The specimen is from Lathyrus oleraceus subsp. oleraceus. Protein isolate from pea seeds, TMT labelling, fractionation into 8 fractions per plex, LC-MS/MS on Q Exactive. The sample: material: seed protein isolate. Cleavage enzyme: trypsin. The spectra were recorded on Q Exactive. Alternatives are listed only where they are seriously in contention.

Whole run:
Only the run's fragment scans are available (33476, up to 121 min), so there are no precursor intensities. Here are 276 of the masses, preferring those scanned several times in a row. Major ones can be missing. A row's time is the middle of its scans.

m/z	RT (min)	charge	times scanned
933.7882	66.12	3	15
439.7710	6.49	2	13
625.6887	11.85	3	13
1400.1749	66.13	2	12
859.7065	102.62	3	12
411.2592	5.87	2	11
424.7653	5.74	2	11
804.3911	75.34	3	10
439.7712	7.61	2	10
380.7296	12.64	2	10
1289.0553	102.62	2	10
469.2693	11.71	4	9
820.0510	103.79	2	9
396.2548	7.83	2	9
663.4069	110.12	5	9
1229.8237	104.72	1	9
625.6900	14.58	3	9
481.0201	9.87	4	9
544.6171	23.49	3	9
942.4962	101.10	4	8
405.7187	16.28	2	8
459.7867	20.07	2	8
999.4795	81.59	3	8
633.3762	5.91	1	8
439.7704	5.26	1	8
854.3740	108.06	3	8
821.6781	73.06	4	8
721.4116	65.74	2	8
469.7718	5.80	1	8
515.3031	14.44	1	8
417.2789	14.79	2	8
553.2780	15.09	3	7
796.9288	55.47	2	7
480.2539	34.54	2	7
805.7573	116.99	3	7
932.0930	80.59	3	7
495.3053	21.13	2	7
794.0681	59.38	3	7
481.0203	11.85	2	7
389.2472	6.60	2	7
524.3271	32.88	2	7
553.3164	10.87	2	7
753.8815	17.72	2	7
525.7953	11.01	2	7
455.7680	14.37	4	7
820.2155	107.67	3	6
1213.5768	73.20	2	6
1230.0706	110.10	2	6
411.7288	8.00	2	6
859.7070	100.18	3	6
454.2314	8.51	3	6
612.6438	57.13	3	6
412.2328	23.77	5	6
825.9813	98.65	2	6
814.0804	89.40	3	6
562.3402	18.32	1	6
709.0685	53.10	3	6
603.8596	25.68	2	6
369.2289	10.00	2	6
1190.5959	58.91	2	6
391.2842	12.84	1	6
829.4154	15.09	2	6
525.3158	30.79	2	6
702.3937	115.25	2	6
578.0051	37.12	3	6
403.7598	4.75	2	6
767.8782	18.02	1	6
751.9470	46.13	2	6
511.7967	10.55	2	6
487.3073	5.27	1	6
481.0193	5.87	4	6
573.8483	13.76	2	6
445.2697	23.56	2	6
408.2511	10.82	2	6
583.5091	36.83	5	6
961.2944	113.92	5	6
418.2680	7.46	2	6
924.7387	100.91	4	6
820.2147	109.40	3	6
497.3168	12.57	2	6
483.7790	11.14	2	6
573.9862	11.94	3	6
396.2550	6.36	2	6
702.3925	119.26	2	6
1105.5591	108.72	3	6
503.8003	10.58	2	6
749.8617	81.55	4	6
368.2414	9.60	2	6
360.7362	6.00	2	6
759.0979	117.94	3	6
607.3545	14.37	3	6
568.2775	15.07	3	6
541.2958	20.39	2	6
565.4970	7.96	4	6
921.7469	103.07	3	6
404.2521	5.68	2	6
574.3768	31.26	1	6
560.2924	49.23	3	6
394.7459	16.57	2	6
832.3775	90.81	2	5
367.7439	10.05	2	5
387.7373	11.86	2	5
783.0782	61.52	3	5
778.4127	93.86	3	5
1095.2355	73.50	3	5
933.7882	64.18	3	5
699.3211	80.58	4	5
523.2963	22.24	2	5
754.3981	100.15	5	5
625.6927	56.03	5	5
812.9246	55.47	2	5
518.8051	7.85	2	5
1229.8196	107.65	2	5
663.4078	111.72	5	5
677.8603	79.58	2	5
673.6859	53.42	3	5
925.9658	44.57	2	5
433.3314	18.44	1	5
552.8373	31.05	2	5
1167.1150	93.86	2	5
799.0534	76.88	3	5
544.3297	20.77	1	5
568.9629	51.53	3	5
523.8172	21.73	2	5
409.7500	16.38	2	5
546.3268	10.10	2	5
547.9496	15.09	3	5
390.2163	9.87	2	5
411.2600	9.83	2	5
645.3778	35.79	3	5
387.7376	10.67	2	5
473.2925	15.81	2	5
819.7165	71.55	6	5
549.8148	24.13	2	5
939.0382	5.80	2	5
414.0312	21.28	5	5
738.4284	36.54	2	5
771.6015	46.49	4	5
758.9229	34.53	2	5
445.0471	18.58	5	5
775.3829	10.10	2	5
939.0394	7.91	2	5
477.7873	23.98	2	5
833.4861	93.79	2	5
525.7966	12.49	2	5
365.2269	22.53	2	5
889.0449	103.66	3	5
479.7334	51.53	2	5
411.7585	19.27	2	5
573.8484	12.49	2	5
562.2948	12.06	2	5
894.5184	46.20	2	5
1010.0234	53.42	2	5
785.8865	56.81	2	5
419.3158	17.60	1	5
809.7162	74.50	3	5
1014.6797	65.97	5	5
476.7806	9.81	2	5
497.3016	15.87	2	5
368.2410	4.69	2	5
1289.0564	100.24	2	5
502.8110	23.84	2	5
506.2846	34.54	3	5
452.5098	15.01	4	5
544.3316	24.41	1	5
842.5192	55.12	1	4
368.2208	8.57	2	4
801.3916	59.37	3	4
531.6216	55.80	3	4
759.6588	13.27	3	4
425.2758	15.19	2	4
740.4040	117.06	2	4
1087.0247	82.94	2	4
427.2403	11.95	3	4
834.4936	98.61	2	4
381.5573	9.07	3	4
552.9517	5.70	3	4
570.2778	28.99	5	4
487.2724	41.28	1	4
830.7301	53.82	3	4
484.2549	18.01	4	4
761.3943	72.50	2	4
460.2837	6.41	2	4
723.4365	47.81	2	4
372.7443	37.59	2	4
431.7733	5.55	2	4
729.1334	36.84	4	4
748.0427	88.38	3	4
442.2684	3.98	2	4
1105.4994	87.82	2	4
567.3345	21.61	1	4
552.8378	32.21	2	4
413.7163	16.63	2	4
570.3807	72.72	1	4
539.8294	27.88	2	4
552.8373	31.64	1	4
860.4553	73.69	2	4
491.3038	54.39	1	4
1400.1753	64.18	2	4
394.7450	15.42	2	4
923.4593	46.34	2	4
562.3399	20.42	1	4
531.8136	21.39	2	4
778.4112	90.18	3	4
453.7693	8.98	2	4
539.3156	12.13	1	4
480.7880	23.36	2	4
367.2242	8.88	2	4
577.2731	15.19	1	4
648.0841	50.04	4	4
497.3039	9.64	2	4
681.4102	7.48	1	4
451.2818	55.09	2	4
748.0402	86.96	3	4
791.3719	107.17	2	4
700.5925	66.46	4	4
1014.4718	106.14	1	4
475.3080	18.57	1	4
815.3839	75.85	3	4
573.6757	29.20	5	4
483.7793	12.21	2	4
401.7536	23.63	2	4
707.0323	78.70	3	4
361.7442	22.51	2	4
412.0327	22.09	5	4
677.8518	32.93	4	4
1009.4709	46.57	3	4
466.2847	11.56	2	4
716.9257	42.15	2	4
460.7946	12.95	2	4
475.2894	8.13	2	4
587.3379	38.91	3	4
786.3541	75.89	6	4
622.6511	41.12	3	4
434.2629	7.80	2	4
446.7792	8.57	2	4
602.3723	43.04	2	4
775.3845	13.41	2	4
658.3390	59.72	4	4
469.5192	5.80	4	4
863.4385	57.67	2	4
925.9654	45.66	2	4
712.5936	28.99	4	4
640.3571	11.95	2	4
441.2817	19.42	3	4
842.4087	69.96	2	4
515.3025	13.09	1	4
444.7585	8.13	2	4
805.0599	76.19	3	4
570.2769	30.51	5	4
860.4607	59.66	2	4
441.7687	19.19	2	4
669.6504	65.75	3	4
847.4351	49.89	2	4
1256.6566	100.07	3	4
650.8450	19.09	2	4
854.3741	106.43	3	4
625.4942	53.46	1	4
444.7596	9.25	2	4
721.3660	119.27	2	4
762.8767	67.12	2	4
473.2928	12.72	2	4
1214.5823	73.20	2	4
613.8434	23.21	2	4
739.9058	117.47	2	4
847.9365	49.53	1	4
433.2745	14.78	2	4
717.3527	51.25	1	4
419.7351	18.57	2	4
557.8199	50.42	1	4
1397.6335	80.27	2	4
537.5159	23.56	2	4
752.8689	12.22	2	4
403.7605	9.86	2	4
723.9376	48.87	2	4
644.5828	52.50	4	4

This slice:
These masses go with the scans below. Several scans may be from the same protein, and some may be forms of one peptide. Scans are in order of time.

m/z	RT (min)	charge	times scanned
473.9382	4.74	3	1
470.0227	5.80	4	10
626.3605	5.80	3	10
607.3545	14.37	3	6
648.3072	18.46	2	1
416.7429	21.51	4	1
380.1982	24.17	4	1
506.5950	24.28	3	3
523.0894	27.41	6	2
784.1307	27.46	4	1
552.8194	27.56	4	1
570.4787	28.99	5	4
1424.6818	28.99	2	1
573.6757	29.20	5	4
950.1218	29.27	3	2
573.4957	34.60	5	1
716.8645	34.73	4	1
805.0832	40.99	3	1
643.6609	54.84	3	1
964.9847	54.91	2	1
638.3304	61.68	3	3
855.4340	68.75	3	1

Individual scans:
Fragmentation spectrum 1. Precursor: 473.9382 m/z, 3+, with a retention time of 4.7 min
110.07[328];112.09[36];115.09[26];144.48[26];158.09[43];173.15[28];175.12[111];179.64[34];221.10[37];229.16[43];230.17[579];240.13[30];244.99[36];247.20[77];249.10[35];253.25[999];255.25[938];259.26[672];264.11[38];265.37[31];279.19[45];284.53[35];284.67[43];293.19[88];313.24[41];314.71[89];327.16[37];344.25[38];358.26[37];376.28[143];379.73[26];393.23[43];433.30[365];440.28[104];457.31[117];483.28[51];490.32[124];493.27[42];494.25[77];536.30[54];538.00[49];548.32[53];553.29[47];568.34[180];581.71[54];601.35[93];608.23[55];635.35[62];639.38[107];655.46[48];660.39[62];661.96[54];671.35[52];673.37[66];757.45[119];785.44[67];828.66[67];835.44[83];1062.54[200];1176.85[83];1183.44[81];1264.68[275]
Annotation: 376.28: y1 +K[+229.1629], 433.30: y2 +G, 548.32: y3 +D, 635.35: y4 +S, 835.44: y6 +AE, 457.31: b2 +[+229.1629]-RA, 229.16: b2++, 293.19: b3++ +Q, 785.44: b5 +AE, 393.23: b5++, 494.25: b7++ +SD, 358.26: y1-H2O, 440.28: b2-NH3, 568.34: b3-NH3, 284.67: b3-NH3++, 639.38: b4-NH3, 757.45: a5, 112.09: Imm-R-NH3, 230.17: whole tag
Assignment: [+229.1629]-RAQAESDGK[+229.1629]
ID confidence: very high, 99%
Source protein: 60S ribosomal protein L7a (KIW84_035435, A0A9D4Y1A7)

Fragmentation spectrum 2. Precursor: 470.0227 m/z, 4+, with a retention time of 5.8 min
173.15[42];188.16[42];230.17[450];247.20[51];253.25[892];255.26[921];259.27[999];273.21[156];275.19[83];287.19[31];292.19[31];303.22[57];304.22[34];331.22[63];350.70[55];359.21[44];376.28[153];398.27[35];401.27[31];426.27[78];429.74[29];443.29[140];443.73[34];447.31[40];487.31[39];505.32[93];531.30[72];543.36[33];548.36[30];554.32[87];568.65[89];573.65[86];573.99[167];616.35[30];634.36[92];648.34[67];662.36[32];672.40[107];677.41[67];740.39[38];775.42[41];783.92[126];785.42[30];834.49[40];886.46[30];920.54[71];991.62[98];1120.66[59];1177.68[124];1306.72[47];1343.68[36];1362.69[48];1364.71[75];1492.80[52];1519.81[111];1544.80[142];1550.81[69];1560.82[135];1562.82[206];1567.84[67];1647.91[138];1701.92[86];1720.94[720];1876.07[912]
Annotation: 376.28: y1 +K[+229.1629], 505.32: y2 +E, 634.36: y3 +E, 991.62: y4 +K[+229.1629], 1120.66: y5 +E, 1177.68: y6 +G, 1306.72: y7 +E, 287.19: b1 +[+229.1629]-G, 443.29: b2 +R, 350.70: b4++ +QE, 886.46: b6 +GE, 443.73: b6++, 487.31: y2-H2O, 616.35: y3-H2O, 426.27: b2-NH3, 554.32: b3-NH3, 740.39: b5-NH3, 543.36: a3, 230.17: whole tag
Assignment: [+229.1629]-GRQEGEK[+229.1629]EEK[+229.1629]
ID confidence: high, 90%
Source protein: Convicilin (cvc, Q9M3X6) (or a close relative)

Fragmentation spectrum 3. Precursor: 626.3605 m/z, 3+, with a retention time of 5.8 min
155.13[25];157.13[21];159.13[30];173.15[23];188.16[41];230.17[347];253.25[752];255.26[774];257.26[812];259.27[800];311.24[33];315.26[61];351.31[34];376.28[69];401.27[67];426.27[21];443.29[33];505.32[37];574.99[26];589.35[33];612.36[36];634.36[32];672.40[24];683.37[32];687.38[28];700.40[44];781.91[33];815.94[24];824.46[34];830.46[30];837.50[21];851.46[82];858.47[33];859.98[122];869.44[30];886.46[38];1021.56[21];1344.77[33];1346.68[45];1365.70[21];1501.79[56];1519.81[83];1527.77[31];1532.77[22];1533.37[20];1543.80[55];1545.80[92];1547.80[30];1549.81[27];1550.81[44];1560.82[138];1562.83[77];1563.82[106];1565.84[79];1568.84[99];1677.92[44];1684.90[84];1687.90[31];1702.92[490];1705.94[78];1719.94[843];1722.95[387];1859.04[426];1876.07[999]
The same neutral mass as scan 2, at another charge and at about the same time. The peaks in common include scan 2's b2, b6, y1, y2 and y3.
Annotation: 376.28: y1 +K[+229.1629], 505.32: y2 +E, 634.36: y3 +E, 589.35: y6++ +GEK[+229.1629], 443.29: b2 +[+229.1629]-GR, 700.40: b4 +QE, 886.46: b6 +GE, 1501.79: b9 +K[+229.1629]EE, 426.27: b2-NH3, 683.37: b4-NH3, 869.44: b6-NH3, 672.40: a4, 858.47: a6, 230.17: whole tag
Assignment: [+229.1629]-GRQEGEK[+229.1629]EEK[+229.1629]
ID confidence: high, 90%
Source protein: Convicilin (cvc, Q9M3X6) (or a close relative)

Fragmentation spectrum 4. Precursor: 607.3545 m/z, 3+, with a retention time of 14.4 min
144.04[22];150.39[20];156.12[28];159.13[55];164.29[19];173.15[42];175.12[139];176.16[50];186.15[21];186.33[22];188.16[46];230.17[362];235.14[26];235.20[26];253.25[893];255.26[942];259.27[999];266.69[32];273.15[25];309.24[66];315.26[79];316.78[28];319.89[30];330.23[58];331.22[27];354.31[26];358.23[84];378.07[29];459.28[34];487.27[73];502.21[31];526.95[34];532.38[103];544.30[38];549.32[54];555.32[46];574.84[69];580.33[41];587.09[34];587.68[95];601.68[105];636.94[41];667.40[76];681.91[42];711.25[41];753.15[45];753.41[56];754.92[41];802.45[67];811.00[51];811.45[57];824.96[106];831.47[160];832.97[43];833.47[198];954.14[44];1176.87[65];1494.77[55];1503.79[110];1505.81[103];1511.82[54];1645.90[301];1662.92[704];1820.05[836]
Annotation: 175.12: y1 +R, 532.38: y2 +K[+229.1629], 266.69: y2++, 331.22: y3++ +E, 667.40: y7++, 358.23: b1 +[+229.1629]-Q, 487.27: b2 +E, 544.30: b3 +G, 580.33: b6++ +EK[+229.1629]E, 330.23: a1, 459.28: a2, 601.68: parent-NH3+++, 1820.05: parent, 230.17: whole tag
Assignment: [+229.1629]-QEGEK[+229.1629]EEK[+229.1629]R
ID confidence: high, 90%
Source protein: Convicilin (cvc, Q9M3X6) (or a close relative)

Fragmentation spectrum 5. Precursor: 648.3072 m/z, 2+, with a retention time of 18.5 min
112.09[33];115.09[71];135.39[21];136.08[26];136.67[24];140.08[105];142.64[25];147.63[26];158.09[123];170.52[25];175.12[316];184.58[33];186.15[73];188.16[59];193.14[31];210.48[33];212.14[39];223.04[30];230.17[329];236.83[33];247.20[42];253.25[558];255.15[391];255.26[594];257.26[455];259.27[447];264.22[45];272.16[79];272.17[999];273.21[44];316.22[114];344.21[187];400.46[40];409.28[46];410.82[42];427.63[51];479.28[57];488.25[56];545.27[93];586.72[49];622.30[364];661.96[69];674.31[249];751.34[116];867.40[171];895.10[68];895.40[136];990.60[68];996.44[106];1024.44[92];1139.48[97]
Annotation: 175.12: y1 +R, 272.17: y2 +P, 488.25: y4 +SE, 545.27: y5 +G, 674.31: y6 +E, 344.21: b1 +[+229.1629]-N, 622.30: b3 +YD, 751.34: b4 +E, 895.40: b6 +GS, 1024.44: b7 +E, 158.09: y1-NH3, 255.15: y2-NH3, 316.22: a1, 479.28: a2, 867.40: a6, 996.44: a7, 112.09: Imm-R-NH3, 136.08: Imm-Y, 230.17: whole tag
Assignment: [+229.1629]-NYDEGSEPR
ID confidence: very high, 99%
Source protein: Convicilin (cvc, Q9M3X6)

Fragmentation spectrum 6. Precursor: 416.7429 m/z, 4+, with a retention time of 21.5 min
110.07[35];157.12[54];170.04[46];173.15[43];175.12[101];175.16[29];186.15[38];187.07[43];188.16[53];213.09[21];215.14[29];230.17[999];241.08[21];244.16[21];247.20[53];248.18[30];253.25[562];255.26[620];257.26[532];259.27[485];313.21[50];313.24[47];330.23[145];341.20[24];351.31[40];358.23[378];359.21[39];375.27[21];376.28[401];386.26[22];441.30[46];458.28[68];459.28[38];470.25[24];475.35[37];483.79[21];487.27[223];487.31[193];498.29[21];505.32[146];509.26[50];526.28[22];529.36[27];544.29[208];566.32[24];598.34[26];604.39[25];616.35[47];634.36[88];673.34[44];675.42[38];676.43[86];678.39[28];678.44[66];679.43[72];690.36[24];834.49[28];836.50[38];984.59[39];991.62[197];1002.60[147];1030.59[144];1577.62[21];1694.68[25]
Relative to scan 4, this peptide measures about 156.10 Da lighter. Recurring here: scan 4's b1, b2 and b3. Shifted by that mass: that scan's y2 to 376.28 (y1 here).
Annotation: 376.28: y1 +K[+229.1629], 505.32: y2 +E, 634.36: y3 +E, 991.62: y4 +K[+229.1629], 358.23: b1 +[+229.1629]-Q, 487.27: b2 +E, 544.29: b3 +G, 673.34: b4 +E, 1030.59: b5 +K[+229.1629], 487.31: y2-H2O, 244.16: y2-H2O++, 616.35: y3-H2O, 470.25: b2-NH3, 526.28: b3-H2O, 330.23: a1, 459.28: a2, 1002.60: a5, 230.17: whole tag
Assignment: [+229.1629]-QEGEK[+229.1629]EEK[+229.1629]
ID confidence: very high, 99%
Source protein: Convicilin (cvc, Q9M3X6) (or a close relative)

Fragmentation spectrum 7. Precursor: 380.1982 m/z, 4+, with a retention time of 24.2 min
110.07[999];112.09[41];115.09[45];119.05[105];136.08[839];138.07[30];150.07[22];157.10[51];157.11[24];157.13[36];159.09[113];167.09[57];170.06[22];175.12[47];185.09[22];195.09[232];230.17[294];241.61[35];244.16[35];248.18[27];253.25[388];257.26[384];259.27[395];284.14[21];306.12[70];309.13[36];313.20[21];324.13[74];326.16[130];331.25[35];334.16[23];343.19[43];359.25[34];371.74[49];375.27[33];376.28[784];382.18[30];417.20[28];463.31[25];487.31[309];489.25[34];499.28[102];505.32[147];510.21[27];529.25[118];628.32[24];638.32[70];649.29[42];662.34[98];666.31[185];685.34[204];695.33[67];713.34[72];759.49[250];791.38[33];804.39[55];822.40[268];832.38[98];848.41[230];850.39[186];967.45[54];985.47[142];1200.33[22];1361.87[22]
Annotation: 376.28: y1 +K[+229.1629], 505.32: y2 +E, 662.34: y8++, 195.09: b2 +HG, 324.13: b3 +E, 510.21: b4 +W, 666.31: b5 +R, 382.18: b6++ +P, 850.39: b7 +S, 284.14: b7+++, 359.25: y1-NH3, 487.31: y2-H2O, 244.16: y2-H2O++, 306.12: b3-H2O, 649.29: b5-NH3, 832.38: b7-H2O, 167.09: a2, 638.32: a5, 822.40: a7, 157.10: int(PS-CO), 185.09: int(PS), 343.19: int(WR), 529.25: int(GEWR), 110.07: Imm-H, 112.09: Imm-R-NH3, 136.08: Imm-Y, 159.09: Imm-W, 230.17: whole tag
Assignment: HGEWRPSYEK[+229.1629]
ID confidence: very high, 99%
Source protein: Convicilin (cvc, Q9M3X6) (or a close relative)

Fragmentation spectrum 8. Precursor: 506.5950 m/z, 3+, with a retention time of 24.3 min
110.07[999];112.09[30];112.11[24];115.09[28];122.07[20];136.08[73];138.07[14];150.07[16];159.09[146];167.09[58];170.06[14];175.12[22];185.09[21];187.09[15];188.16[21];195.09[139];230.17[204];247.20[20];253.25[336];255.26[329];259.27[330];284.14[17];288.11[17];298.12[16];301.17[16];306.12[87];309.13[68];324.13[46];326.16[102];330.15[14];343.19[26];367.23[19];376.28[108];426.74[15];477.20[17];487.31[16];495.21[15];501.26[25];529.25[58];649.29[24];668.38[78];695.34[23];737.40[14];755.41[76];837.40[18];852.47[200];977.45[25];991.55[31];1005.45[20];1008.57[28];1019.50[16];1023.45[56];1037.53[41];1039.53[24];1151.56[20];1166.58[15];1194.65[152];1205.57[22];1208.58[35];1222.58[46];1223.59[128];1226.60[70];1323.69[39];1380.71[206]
The same neutral mass as scan 7, in a different charge state and at about the same time. The peaks in common include that scan's b2, b3 and y1.
Annotation: 376.28: y1 +K[+229.1629], 668.38: y3 +YE, 755.41: y4 +S, 852.47: y5 +P, 426.74: y5++, 1008.57: y6 +R, 1194.65: y7 +W, 1323.69: y8 +E, 1380.71: y9 +G, 195.09: b2 +HG, 324.13: b3 +E, 487.31: y2-H2O, 737.40: y4-H2O, 991.55: y6-NH3, 306.12: b3-H2O, 649.29: b5-NH3, 167.09: a2, 185.09: int(PS), 343.19: int(WR), 477.20: int(PSYE), 529.25: int(GEWR), 110.07: Imm-H, 112.09: Imm-R-NH3, 136.08: Imm-Y, 159.09: Imm-W, 230.17: whole tag
Assignment: HGEWRPSYEK[+229.1629]
ID confidence: very high, 99%
Source protein: Convicilin (cvc, Q9M3X6) (or a close relative)

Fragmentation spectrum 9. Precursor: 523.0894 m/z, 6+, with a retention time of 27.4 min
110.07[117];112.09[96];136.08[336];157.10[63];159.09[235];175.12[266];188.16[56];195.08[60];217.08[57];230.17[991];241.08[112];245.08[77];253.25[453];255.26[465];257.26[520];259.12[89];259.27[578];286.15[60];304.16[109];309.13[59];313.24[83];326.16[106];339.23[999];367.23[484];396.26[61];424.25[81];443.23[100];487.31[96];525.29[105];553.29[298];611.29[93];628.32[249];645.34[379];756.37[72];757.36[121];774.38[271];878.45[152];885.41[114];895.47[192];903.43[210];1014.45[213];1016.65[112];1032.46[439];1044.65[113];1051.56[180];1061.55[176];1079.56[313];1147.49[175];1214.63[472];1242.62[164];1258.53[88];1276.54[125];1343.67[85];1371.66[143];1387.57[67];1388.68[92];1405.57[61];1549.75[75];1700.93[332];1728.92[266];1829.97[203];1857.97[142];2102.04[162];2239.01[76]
Annotation: 175.12: y1 +R, 304.16: y2 +E, 645.34: y5 +GQR, 774.38: y6 +E, 903.43: y7 +E, 1147.49: y9 +DE, 1276.54: y10 +E, 1405.57: y11 +E, 2239.01: y16, 367.23: b1 +[+229.1629]-H, 424.25: b2 +G, 553.29: b3 +E, 895.47: b5 +WR, 1079.56: b7 +PS, 1242.62: b8 +Y, 1371.66: b9 +E, 1728.92: b10 +K[+229.1629], 1857.97: b11 +E, 2102.04: b13 +ED, 286.15: y2-H2O, 443.23: y3-NH3, 628.32: y5-NH3, 756.37: y6-H2O, 757.36: y6-NH3, 885.41: y7-H2O, 1014.45: y8-H2O, 1258.53: y10-H2O, 1387.57: y11-H2O, 878.45: b5-NH3, 1061.55: b7-H2O, 339.23: a1, 396.26: a2, 525.29: a3, 1051.56: a7, 1214.63: a8, 1343.67: a9, 1700.93: a10, 1829.97: a11, 217.08: int(ED-CO), 245.08: int(ED), 487.31: int(EK[+229.1629]), 110.07: Imm-H, 112.09: Imm-R-NH3, 136.08: Imm-Y, 159.09: Imm-W, 230.17: whole tag
Assignment: [+229.1629]-HGEWRPSYEK[+229.1629]EEDEEEGQRER
ID confidence: very high, 99%
Source protein: Convicilin (cvc, Q9M3X6)

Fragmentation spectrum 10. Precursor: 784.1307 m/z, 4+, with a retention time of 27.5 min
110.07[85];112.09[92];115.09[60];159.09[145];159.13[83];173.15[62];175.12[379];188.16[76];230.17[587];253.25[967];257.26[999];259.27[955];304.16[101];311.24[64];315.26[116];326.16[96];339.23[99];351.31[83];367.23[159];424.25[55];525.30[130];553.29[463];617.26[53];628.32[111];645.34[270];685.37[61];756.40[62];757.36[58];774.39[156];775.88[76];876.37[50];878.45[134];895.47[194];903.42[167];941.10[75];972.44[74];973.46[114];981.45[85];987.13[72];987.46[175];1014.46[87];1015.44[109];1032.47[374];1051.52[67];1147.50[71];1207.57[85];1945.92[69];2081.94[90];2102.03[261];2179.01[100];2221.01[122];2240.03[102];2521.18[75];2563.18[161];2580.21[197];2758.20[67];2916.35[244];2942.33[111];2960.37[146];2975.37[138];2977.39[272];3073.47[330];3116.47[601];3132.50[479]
Same neutral mass as scan 9, in a different charge state and at about the same time. Shared peaks include that scan's b5, b13, y1, y2, y5, y6, y7 and y9.
Annotation: 175.12: y1 +R, 304.16: y2 +E, 645.34: y5 +GQR, 774.39: y6 +E, 903.42: y7 +E, 1032.47: y8 +E, 1147.50: y9 +D, 367.23: b1 +[+229.1629]-H, 424.25: b2 +G, 553.29: b3 +E, 895.47: b5 +WR, 2102.03: b13, 1051.52: b13++, 987.13: b20+++, 628.32: y5-NH3, 757.36: y6-NH3, 1014.46: y8-H2O, 1015.44: y8-NH3, 2221.01: y16-H2O, 2563.18: y18-H2O, 878.45: b5-NH3, 339.23: a1, 525.30: a3, 110.07: Imm-H, 112.09: Imm-R-NH3, 159.09: Imm-W, 230.17: whole tag, 987.46: b20+++ iso1
Assignment: [+229.1629]-HGEWRPSYEK[+229.1629]EEDEEEGQRER
ID confidence: very high, 99%
Source protein: Convicilin (cvc, Q9M3X6)

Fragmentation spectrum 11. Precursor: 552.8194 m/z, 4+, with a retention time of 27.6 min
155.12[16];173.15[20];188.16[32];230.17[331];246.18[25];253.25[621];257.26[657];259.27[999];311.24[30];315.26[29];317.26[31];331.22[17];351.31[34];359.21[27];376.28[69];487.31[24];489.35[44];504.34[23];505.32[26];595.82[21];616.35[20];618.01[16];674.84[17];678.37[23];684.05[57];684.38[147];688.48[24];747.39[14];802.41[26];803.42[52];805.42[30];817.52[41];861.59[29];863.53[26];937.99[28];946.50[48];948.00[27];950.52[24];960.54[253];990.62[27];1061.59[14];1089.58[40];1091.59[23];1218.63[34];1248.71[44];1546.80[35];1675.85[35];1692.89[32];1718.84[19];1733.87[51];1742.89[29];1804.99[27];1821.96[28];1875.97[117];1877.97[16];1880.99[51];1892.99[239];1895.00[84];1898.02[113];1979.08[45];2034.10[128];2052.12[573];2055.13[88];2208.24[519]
Annotation: 376.28: y1 +K[+229.1629], 504.34: y2 +Q, 861.59: y3 +K[+229.1629], 359.21: b1 +[+229.1629]-E, 960.54: b4 +K[+229.1629]ED, 1089.58: b5 +E, 1218.63: b6 +E, 487.31: y2-NH3, 616.35: y6-NH3++, 331.22: a1, 688.48: a2, 817.52: a3, 1061.59: a5, 2208.24: parent, 230.17: whole tag
Assignment: [+229.1629]-EK[+229.1629]EDEEEK[+229.1629]QK[+229.1629]
ID confidence: high, 90%
Source protein: Convicilin (cvc, Q9M3X6)

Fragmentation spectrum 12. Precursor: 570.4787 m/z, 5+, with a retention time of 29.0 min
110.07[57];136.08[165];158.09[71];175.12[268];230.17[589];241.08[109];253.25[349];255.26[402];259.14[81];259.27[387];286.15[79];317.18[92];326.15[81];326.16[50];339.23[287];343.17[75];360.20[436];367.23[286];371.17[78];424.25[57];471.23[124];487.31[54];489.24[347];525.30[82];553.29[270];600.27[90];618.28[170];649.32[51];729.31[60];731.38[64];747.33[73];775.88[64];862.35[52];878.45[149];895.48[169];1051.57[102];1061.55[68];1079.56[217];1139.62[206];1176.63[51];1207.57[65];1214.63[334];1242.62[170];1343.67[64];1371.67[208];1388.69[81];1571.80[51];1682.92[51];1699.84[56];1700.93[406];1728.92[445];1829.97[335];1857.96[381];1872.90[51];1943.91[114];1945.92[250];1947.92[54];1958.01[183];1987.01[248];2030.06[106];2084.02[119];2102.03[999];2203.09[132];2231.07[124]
Compared with scan 9, the neutral mass is about 285.14 Da lighter. Recurring here: scan 9's b5, b7, b8, b9, b10, b11, b13 and y1. Shifted by that mass: that scan's y5 to 360.20 (y3 here), y6 to 489.24 (y4 here), y7 to 618.28 (y5 here), y9 to 862.35 (y7 here).
Annotation: 175.12: y1 +R, 360.20: y3 +GQ, 489.24: y4 +E, 618.28: y5 +E, 747.33: y6 +E, 862.35: y7 +D, 367.23: b1 +[+229.1629]-H, 424.25: b2 +G, 553.29: b3 +E, 895.48: b5 +WR, 1079.56: b7 +PS, 1242.62: b8 +Y, 1371.67: b9 +E, 1728.92: b10 +K[+229.1629], 1857.96: b11 +E, 1987.01: b12 +E, 2102.03: b13 +D, 2231.07: b14 +E, 158.09: y1-NH3, 286.15: y2-NH3, 343.17: y3-NH3, 471.23: y4-H2O, 600.27: y5-H2O, 729.31: y6-H2O, 878.45: b5-NH3, 1061.55: b7-H2O, 2084.02: b13-H2O, 339.23: a1, 525.30: a3, 1051.57: a7, 1214.63: a8, 1343.67: a9, 1700.93: a10, 1829.97: a11, 2203.09: a14, 487.31: int(EK[+229.1629]), 731.38: int(K[+229.1629]EED), 110.07: Imm-H, 136.08: Imm-Y, 230.17: whole tag
Assignment: [+229.1629]-HGEWRPSYEK[+229.1629]EEDEEEGQR
ID confidence: very high, 99%
Source protein: Convicilin (cvc, Q9M3X6)

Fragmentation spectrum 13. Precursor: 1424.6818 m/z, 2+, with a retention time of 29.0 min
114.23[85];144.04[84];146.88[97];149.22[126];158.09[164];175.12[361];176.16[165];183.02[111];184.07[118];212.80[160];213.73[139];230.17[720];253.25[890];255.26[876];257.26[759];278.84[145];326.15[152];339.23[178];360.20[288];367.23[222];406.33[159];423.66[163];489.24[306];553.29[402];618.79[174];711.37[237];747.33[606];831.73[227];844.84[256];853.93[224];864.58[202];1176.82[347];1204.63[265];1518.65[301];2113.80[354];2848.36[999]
The same neutral mass as scan 12, in a different charge state and at about the same time. The peaks in common include that scan's b1, b3, y1, y3, y4 and y6.
Annotation: 175.12: y1 +R, 360.20: y3 +GQ, 489.24: y4 +E, 747.33: y6 +EE, 367.23: b1 +[+229.1629]-H, 553.29: b3 +GE, 158.09: y1-NH3, 339.23: a1, 2848.36: parent, 230.17: whole tag
Assignment: [+229.1629]-HGEWRPSYEK[+229.1629]EEDEEEGQR
ID confidence: high, 90%
Source protein: Convicilin (cvc, Q9M3X6)

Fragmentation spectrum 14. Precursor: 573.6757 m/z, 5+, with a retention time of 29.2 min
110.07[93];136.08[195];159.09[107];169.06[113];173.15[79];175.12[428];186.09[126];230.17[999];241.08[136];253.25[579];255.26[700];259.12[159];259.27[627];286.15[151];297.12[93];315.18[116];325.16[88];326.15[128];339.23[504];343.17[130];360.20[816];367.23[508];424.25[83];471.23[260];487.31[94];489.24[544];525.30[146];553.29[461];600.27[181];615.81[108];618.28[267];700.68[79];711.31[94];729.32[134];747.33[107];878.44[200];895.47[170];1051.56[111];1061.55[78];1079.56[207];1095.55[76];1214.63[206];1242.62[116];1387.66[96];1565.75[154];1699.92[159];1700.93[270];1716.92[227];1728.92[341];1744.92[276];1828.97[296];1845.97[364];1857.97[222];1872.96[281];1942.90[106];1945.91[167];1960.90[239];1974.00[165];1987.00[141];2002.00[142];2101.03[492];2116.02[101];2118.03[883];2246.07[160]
Annotation: -
Assignment: not identified

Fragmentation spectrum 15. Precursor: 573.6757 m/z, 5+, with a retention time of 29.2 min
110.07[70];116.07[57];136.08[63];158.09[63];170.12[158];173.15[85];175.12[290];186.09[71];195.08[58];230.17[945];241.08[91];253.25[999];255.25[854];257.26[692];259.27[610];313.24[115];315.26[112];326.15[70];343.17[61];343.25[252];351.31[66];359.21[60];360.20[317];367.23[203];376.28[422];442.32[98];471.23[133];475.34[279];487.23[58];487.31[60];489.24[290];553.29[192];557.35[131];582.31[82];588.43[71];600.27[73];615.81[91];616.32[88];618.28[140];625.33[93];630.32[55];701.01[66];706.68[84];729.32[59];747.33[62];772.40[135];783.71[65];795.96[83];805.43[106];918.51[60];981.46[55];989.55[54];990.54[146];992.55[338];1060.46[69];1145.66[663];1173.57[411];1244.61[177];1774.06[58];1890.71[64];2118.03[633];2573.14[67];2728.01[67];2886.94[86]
Annotation: 175.12: y1 +R, 360.20: y3 +GQ, 489.24: y4 +E, 618.28: y5 +E, 747.33: y6 +E, 367.23: b1 +[+229.1629]-H, 553.29: b3 +GE, 582.31: b10+++, 625.33: b11+++ +E, 2118.03: b13 +ED, 706.68: b13+++, 158.09: y1-NH3, 343.17: y3-NH3, 471.23: y4-H2O, 600.27: y5-H2O, 729.32: y6-H2O, 110.07: Imm-H, 136.08: Imm-Y, 230.17: whole tag
Assignment: [+229.1629]-HGEW[+15.9949]RPSYEK[+229.1629]EEDEEEGQR
ID confidence: very low, 35%
Other candidates: [+229.1629]-HGEWRP[+15.9949]SYEK[+229.1629]EEDEEEGQR (very low, 30%)
Too few site-determining ions to place the modification firmly.
Source protein: Convicilin (cvc, Q9M3X6), if the peptide is right

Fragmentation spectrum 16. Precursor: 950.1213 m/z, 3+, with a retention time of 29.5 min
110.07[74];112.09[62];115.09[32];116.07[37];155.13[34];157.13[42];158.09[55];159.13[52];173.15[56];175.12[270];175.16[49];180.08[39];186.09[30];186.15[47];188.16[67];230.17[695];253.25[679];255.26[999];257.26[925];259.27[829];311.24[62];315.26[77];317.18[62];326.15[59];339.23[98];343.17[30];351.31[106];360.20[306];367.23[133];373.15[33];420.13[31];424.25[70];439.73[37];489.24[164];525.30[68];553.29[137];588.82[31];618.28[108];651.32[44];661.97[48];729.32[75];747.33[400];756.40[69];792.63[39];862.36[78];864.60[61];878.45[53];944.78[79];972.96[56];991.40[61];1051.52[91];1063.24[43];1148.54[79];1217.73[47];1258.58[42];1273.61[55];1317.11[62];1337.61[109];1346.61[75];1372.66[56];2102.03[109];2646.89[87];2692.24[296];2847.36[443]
Same neutral mass as scan 13, in a different charge state. The peaks in common include scan 13's b1, b3, y1, y3, y4 and y6.
Annotation: 175.12: y1 +R, 360.20: y3 +GQ, 489.24: y4 +E, 618.28: y5 +E, 747.33: y6 +E, 862.36: y7 +D, 991.40: y8 +E, 1148.54: y16++, 367.23: b1 +[+229.1629]-H, 424.25: b2 +G, 553.29: b3 +E, 2102.03: b13, 1051.52: b13++, 158.09: y1-NH3, 343.17: y3-NH3, 729.32: y6-H2O, 878.45: b5-NH3, 439.73: b5-NH3++, 339.23: a1, 525.30: a3, 373.15: int(GEW), 110.07: Imm-H, 112.09: Imm-R-NH3, 230.17: whole tag
Assignment: [+229.1629]-HGEWRPSYEK[+229.1629]EEDEEEGQR
ID confidence: very high, 99%
Source protein: Convicilin (cvc, Q9M3X6)

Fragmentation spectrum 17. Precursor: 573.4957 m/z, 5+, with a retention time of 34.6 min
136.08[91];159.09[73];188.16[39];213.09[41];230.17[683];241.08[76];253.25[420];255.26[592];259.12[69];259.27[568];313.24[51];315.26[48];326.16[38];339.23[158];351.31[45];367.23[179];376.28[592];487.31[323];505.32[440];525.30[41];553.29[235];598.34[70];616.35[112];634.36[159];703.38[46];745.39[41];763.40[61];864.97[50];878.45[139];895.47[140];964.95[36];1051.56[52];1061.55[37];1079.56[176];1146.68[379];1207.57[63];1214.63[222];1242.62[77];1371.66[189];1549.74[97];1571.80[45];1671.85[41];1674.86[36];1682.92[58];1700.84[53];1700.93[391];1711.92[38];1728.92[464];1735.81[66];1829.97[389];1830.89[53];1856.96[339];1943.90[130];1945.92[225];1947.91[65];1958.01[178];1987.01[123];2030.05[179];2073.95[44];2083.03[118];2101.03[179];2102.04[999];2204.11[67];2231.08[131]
Annotation: 376.28: y1 +K[+229.1629], 505.32: y2 +E, 634.36: y3 +E, 763.40: y4 +E, 367.23: b1 +[+229.1629]-H, 553.29: b3 +GE, 895.47: b5 +WR, 1079.56: b7 +PS, 1242.62: b8 +Y, 1371.66: b9 +E, 1728.92: b10 +K[+229.1629], 864.97: b10++, 2101.03: b13 +QED, 487.31: y2-H2O, 616.35: y3-H2O, 745.39: y4-H2O, 1061.55: b7-H2O, 2083.03: b13-H2O, 339.23: a1, 525.30: a3, 1051.56: a7, 1214.63: a8, 1700.93: a10, 136.08: Imm-Y, 159.09: Imm-W, 230.17: whole tag
Assignment: [+229.1629]-HGEWRPSYEK[+229.1629]QEDEEEK[+229.1629]
ID confidence: very high, 99%
Source protein: Convicilin (cvc, Q9M3X6)

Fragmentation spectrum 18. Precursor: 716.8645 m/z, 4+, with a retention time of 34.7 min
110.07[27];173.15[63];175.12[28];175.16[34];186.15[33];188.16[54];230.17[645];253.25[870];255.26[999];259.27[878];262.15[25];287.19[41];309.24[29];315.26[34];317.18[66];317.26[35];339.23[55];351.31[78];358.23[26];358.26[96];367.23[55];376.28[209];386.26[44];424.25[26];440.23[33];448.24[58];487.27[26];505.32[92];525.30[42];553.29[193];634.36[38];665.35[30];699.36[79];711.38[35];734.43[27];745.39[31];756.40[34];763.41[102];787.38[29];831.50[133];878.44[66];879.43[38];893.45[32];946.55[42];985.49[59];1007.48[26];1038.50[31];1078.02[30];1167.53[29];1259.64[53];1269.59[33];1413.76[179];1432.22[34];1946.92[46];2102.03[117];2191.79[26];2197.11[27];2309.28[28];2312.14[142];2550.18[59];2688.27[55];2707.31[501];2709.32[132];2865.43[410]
Annotation: 376.28: y1 +K[+229.1629], 505.32: y2 +E, 634.36: y3 +E, 763.41: y4 +E, 878.44: y5 +D, 1007.48: y6 +E, 893.45: y10++, 985.49: y12++ +PS, 2312.14: y14 +WR, 367.23: b1 +[+229.1629]-H, 424.25: b2 +G, 553.29: b3 +E, 448.24: b5++ +WR, 2102.03: b13, 787.38: b15+++ +EE, 358.26: y1-H2O, 745.39: y4-H2O, 339.23: a1, 525.30: a3, 110.07: Imm-H, 230.17: whole tag
Assignment: [+229.1629]-HGEWRPSYEK[+229.1629]EEDEEEK[+229.1629]
ID confidence: very high, 99%
Source protein: a variant or close relative of Convicilin (cvc, Q9M3X6)

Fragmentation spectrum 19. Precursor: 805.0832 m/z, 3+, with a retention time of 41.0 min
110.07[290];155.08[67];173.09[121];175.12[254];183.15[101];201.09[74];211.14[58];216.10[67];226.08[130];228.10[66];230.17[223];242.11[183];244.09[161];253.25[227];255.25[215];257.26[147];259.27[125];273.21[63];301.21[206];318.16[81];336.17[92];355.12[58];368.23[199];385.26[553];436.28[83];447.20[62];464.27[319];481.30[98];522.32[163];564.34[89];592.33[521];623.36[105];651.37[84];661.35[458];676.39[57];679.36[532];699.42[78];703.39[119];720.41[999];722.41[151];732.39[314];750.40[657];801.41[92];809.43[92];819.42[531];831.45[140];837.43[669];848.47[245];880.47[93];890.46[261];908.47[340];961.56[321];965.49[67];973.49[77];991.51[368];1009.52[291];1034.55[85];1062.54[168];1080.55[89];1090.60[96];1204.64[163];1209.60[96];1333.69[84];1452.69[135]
Annotation: 175.12: y1 +R, 385.26: y3 +PI, 522.32: y4 +H, 623.36: y5 +T, 720.41: y6 +P, 848.47: y7 +Q, 961.56: y8 +L, 1090.60: y9 +E, 1204.64: y10 +N, 1333.69: y11 +E, 301.21: b1 +[+229.1629]-A, 464.27: b2 +Y, 592.33: b3 +Q, 679.36: b4 +S, 750.40: b5 +A, 837.43: b6 +S, 908.47: b7 +A, 1009.52: b8 +T, 1080.55: b9 +A, 1209.60: b10 +E, 368.23: y3-NH3, 703.39: y6-NH3, 831.45: y7-NH3, 661.35: b4-H2O, 732.39: b5-H2O, 819.42: b6-H2O, 890.46: b7-H2O, 991.51: b8-H2O, 1062.54: b9-H2O, 273.21: a1, 436.28: a2, 564.34: a3, 651.37: a4, 722.41: a5, 809.43: a6, 880.47: a7, 155.08: int(AT-H2O), 173.09: int(AT), 183.15: int(PI-CO), 201.09: int(AE), 211.14: int(PI), 216.10: int(QS), 226.08: int(EN-H2O), 244.09: int(EN), 318.16: int(PTH-H2O), 336.17: int(PTH), 230.17: whole tag
Assignment: [+229.1629]-AYQSASATAENELQPTHPIR
ID confidence: very high, 99%
Source protein: 14-3-3 protein 9 (KIW84_056672, A0A9D4X3V0)

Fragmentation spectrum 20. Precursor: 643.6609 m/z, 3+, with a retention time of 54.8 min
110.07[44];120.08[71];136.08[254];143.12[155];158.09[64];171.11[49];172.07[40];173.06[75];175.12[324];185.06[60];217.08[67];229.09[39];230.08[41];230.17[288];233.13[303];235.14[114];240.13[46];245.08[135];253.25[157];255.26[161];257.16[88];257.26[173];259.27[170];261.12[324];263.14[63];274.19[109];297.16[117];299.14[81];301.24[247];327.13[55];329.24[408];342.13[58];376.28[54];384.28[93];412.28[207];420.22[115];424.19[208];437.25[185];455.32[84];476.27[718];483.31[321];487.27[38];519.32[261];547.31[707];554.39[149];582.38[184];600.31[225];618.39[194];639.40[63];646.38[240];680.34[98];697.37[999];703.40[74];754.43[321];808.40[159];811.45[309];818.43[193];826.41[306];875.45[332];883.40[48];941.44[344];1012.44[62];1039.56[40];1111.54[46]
Annotation: 175.12: y1 +R, 274.19: y2 +V, 437.25: y3 +Y, 600.31: y4 +Y, 697.37: y5 +P, 826.41: y6 +E, 941.44: y7 +D, 1111.54: y9 +GI, 329.24: b1 +[+229.1629]-V, 476.27: b2 +M[+15.9949], 547.31: b3 +A, 646.38: b4 +V, 703.40: b5 +G, 818.43: b6 +D, 875.45: b7 +G, 158.09: y1-NH3, 257.16: y2-NH3, 420.22: y3-NH3, 680.34: y5-NH3, 808.40: y6-H2O, 412.28: b2-CH4SO, 483.31: b3-CH4SO, 582.38: b4-CH4SO, 639.40: b5-CH4SO, 754.43: b6-CH4SO, 811.45: b7-CH4SO, 1039.56: b9-CH4SO, 301.24: a1, 519.32: a3, 618.39: a4, 143.12: int(AV-CO), 171.11: int(AV), 173.06: int(GD), 217.08: int(DE-CO), 230.08: int(GDG), 233.13: int(PY-CO), 235.14: int(YV-CO), 245.08: int(DE), 261.12: int(PY), 263.14: int(YV), 299.14: int(YY-CO), 327.13: int(YY), 342.13: int(DEP), 424.19: int(PYY), 136.08: Imm-Y, 230.17: whole tag
Assignment: [+229.1629]-VM[+15.9949]AVGDGIDEPYYVR
ID confidence: very high, 99%
Source protein: Uncharacterized protein (KIW84_051073, A0A9D5ADD6)

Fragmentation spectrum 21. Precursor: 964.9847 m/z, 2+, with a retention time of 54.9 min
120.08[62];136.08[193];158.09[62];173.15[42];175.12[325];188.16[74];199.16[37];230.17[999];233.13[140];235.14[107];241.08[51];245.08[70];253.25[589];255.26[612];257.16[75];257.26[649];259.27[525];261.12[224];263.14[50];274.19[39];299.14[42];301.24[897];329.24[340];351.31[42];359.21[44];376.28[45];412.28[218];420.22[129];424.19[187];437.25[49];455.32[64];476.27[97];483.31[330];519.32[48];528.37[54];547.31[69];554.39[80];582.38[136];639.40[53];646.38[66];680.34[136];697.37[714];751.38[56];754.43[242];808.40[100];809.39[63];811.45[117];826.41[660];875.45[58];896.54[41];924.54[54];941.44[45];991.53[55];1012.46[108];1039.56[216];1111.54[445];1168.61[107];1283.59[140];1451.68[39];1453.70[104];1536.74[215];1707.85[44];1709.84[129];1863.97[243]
The same neutral mass as scan 20, in a different charge state and at about the same time. The peaks in common include that scan's b7, y1, y2, y3, y5, y6, y7 and y9.
Annotation: 175.12: y1 +R, 274.19: y2 +V, 437.25: y3 +Y, 697.37: y5 +PY, 826.41: y6 +E, 941.44: y7 +D, 1111.54: y9 +GI, 1283.59: y11 +GD, 1453.70: y13 +AV, 329.24: b1 +[+229.1629]-V, 476.27: b2 +M[+15.9949], 547.31: b3 +A, 646.38: b4 +V, 875.45: b7 +GDG, 158.09: y1-NH3, 257.16: y2-NH3, 420.22: y3-NH3, 680.34: y5-NH3, 808.40: y6-H2O, 809.39: y6-NH3, 1536.74: y14-CH4SO, 412.28: b2-CH4SO, 483.31: b3-CH4SO, 582.38: b4-CH4SO, 639.40: b5-CH4SO, 754.43: b6-CH4SO, 811.45: b7-CH4SO, 924.54: b8-CH4SO, 1039.56: b9-CH4SO, 1168.61: b10-CH4SO, 301.24: a1, 519.32: a3, 233.13: int(PY-CO), 235.14: int(YV-CO), 245.08: int(DE), 261.12: int(PY), 263.14: int(YV), 424.19: int(PYY), 136.08: Imm-Y, 230.17: whole tag
Assignment: [+229.1629]-VM[+15.9949]AVGDGIDEPYYVR
ID confidence: very high, 99%
Source protein: Uncharacterized protein (KIW84_051073, A0A9D5ADD6)

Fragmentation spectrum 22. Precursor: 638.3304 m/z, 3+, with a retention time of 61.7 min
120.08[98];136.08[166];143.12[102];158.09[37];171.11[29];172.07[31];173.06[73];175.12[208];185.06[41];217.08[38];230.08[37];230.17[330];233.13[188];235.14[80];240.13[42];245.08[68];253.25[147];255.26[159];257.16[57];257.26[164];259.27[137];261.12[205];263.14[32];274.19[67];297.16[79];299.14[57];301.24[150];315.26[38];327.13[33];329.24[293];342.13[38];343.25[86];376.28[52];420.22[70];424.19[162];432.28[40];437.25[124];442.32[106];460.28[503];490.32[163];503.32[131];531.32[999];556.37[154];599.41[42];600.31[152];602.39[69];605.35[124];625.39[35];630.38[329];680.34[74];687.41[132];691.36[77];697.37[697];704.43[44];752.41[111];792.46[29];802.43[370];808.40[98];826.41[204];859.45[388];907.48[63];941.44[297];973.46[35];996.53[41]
Relative to scan 21, the neutral mass is about 15.99 Da lighter. Shared peaks include that scan's b1, y1, y2, y3, y5, y6 and y7. Moved by the same mass: scan 21's b2 to 460.28, b3 to 531.32, b4 to 630.38, b7 to 859.45.
Annotation: 175.12: y1 +R, 274.19: y2 +V, 437.25: y3 +Y, 600.31: y4 +Y, 697.37: y5 +P, 826.41: y6 +E, 941.44: y7 +D, 329.24: b1 +[+229.1629]-V, 460.28: b2 +M, 531.32: b3 +A, 630.38: b4 +V, 687.41: b5 +G, 802.43: b6 +D, 859.45: b7 +G, 158.09: y1-NH3, 257.16: y2-NH3, 420.22: y3-NH3, 680.34: y5-NH3, 808.40: y6-H2O, 301.24: a1, 432.28: a2, 503.32: a3, 602.39: a4, 143.12: int(AV-CO), 171.11: int(AV), 173.06: int(GD), 217.08: int(DE-CO), 230.08: int(GDG), 233.13: int(PY-CO), 235.14: int(YV-CO), 245.08: int(DE), 261.12: int(PY), 263.14: int(YV), 299.14: int(YY-CO), 327.13: int(YY), 342.13: int(DEP), 424.19: int(PYY), 136.08: Imm-Y, 230.17: whole tag
Assignment: [+229.1629]-VMAVGDGIDEPYYVR
ID confidence: very high, 99%
Source protein: Uncharacterized protein (KIW84_051073, A0A9D5ADD6)

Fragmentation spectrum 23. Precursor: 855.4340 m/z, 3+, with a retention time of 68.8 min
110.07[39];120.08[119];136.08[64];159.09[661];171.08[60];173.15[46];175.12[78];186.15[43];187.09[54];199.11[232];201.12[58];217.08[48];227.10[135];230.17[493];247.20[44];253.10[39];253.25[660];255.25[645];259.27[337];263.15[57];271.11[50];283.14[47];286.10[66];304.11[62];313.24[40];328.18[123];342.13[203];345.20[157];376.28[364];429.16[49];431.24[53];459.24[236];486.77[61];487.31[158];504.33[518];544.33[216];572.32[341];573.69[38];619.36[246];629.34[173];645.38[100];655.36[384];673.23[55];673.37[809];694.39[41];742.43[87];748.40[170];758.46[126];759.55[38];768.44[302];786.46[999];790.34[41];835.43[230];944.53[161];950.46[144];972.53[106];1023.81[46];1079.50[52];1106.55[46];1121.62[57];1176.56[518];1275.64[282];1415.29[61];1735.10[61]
Annotation: 376.28: y1 +K[+229.1629], 504.33: y2 +Q, 619.36: y3 +D, 748.40: y4 +E, 835.43: y5 +S, 950.46: y6 +D, 1079.50: y7 +E, 1176.56: y8 +P, 345.20: b1 +[+229.1629]-D, 459.24: b2 +N, 572.32: b3 +L, 673.37: b4 +T, 786.46: b5 +L, 972.53: b6 +W, 1275.64: b9 +TSD, 487.31: y2-NH3, 655.36: b4-H2O, 768.44: b5-H2O, 431.24: a2, 544.33: a3, 645.38: a4, 758.46: a5, 944.53: a6, 199.11: int(PE-CO), 217.08: int(SE), 227.10: int(PE), 286.10: int(TSD-H2O), 304.11: int(TSD), 342.13: int(PED), 429.16: int(PEDS), 673.23: int(PEDSED), 159.09: Imm-W, 230.17: whole tag
Assignment: [+229.1629]-DNLTLWTSDIPEDSEDQK[+229.1629]
ID confidence: very high, 99%
Source protein: 14-3-3 protein 9 (KIW84_056672, A0A9D4X3V0)

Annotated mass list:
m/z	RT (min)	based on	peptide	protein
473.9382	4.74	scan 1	[+229.1629]-RAQAESDGK[+229.1629]	60S ribosomal protein L7a (A0A9D4Y1A7)
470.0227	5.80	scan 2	[+229.1629]-GRQEGEK[+229.1629]EEK[+229.1629]	cvc (or a close relative)
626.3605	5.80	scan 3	[+229.1629]-GRQEGEK[+229.1629]EEK[+229.1629]	cvc (or a close relative)
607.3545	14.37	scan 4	[+229.1629]-QEGEK[+229.1629]EEK[+229.1629]R	cvc (or a close relative)
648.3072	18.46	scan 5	[+229.1629]-NYDEGSEPR	cvc
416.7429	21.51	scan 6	[+229.1629]-QEGEK[+229.1629]EEK[+229.1629]	cvc (or a close relative)
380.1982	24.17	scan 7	HGEWRPSYEK[+229.1629]	cvc (or a close relative)
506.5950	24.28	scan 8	HGEWRPSYEK[+229.1629]	cvc (or a close relative)
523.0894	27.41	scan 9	[+229.1629]-HGEWRPSYEK[+229.1629]EEDEEEGQRER	cvc
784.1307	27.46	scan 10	[+229.1629]-HGEWRPSYEK[+229.1629]EEDEEEGQRER	cvc
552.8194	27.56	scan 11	[+229.1629]-EK[+229.1629]EDEEEK[+229.1629]QK[+229.1629]	cvc
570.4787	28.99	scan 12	[+229.1629]-HGEWRPSYEK[+229.1629]EEDEEEGQR	cvc
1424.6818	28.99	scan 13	[+229.1629]-HGEWRPSYEK[+229.1629]EEDEEEGQR	cvc
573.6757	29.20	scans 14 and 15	[+229.1629]-HGEW[+15.9949]RPSYEK[+229.1629]EEDEEEGQR (only a guess)	cvc, if the peptide is right
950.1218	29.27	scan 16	[+229.1629]-HGEWRPSYEK[+229.1629]EEDEEEGQR	cvc
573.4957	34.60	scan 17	[+229.1629]-HGEWRPSYEK[+229.1629]QEDEEEK[+229.1629]	cvc
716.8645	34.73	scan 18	[+229.1629]-HGEWRPSYEK[+229.1629]EEDEEEK[+229.1629]	a variant or close relative of cvc
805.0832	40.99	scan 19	[+229.1629]-AYQSASATAENELQPTHPIR	14-3-3 protein 9 (A0A9D4X3V0)
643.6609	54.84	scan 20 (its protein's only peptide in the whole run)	[+229.1629]-VM[+15.9949]AVGDGIDEPYYVR	Uncharacterized protein (A0A9D5ADD6) (rests on one peptide)
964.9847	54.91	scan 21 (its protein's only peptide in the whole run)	[+229.1629]-VM[+15.9949]AVGDGIDEPYYVR	Uncharacterized protein (A0A9D5ADD6) (rests on one peptide)
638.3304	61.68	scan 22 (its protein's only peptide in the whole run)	[+229.1629]-VMAVGDGIDEPYYVR	Uncharacterized protein (A0A9D5ADD6) (rests on one peptide)
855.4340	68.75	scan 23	[+229.1629]-DNLTLWTSDIPEDSEDQK[+229.1629]	14-3-3 protein 9 (A0A9D4X3V0)

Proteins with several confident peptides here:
- Scans 2, 3, 4, 5, 6, 7, 8, 9, 10, 11, 12, 13, 16, 17 and 18: 10 peptides of Convicilin (cvc, Q9M3X6) or of its close relatives. Scan 15 may belong here too.
- Scans 19 and 23: 2 peptides of 14-3-3 protein 9 (KIW84_056672, A0A9D4X3V0). These scans cover residues 155-174 and 230-247 of its 263 residues.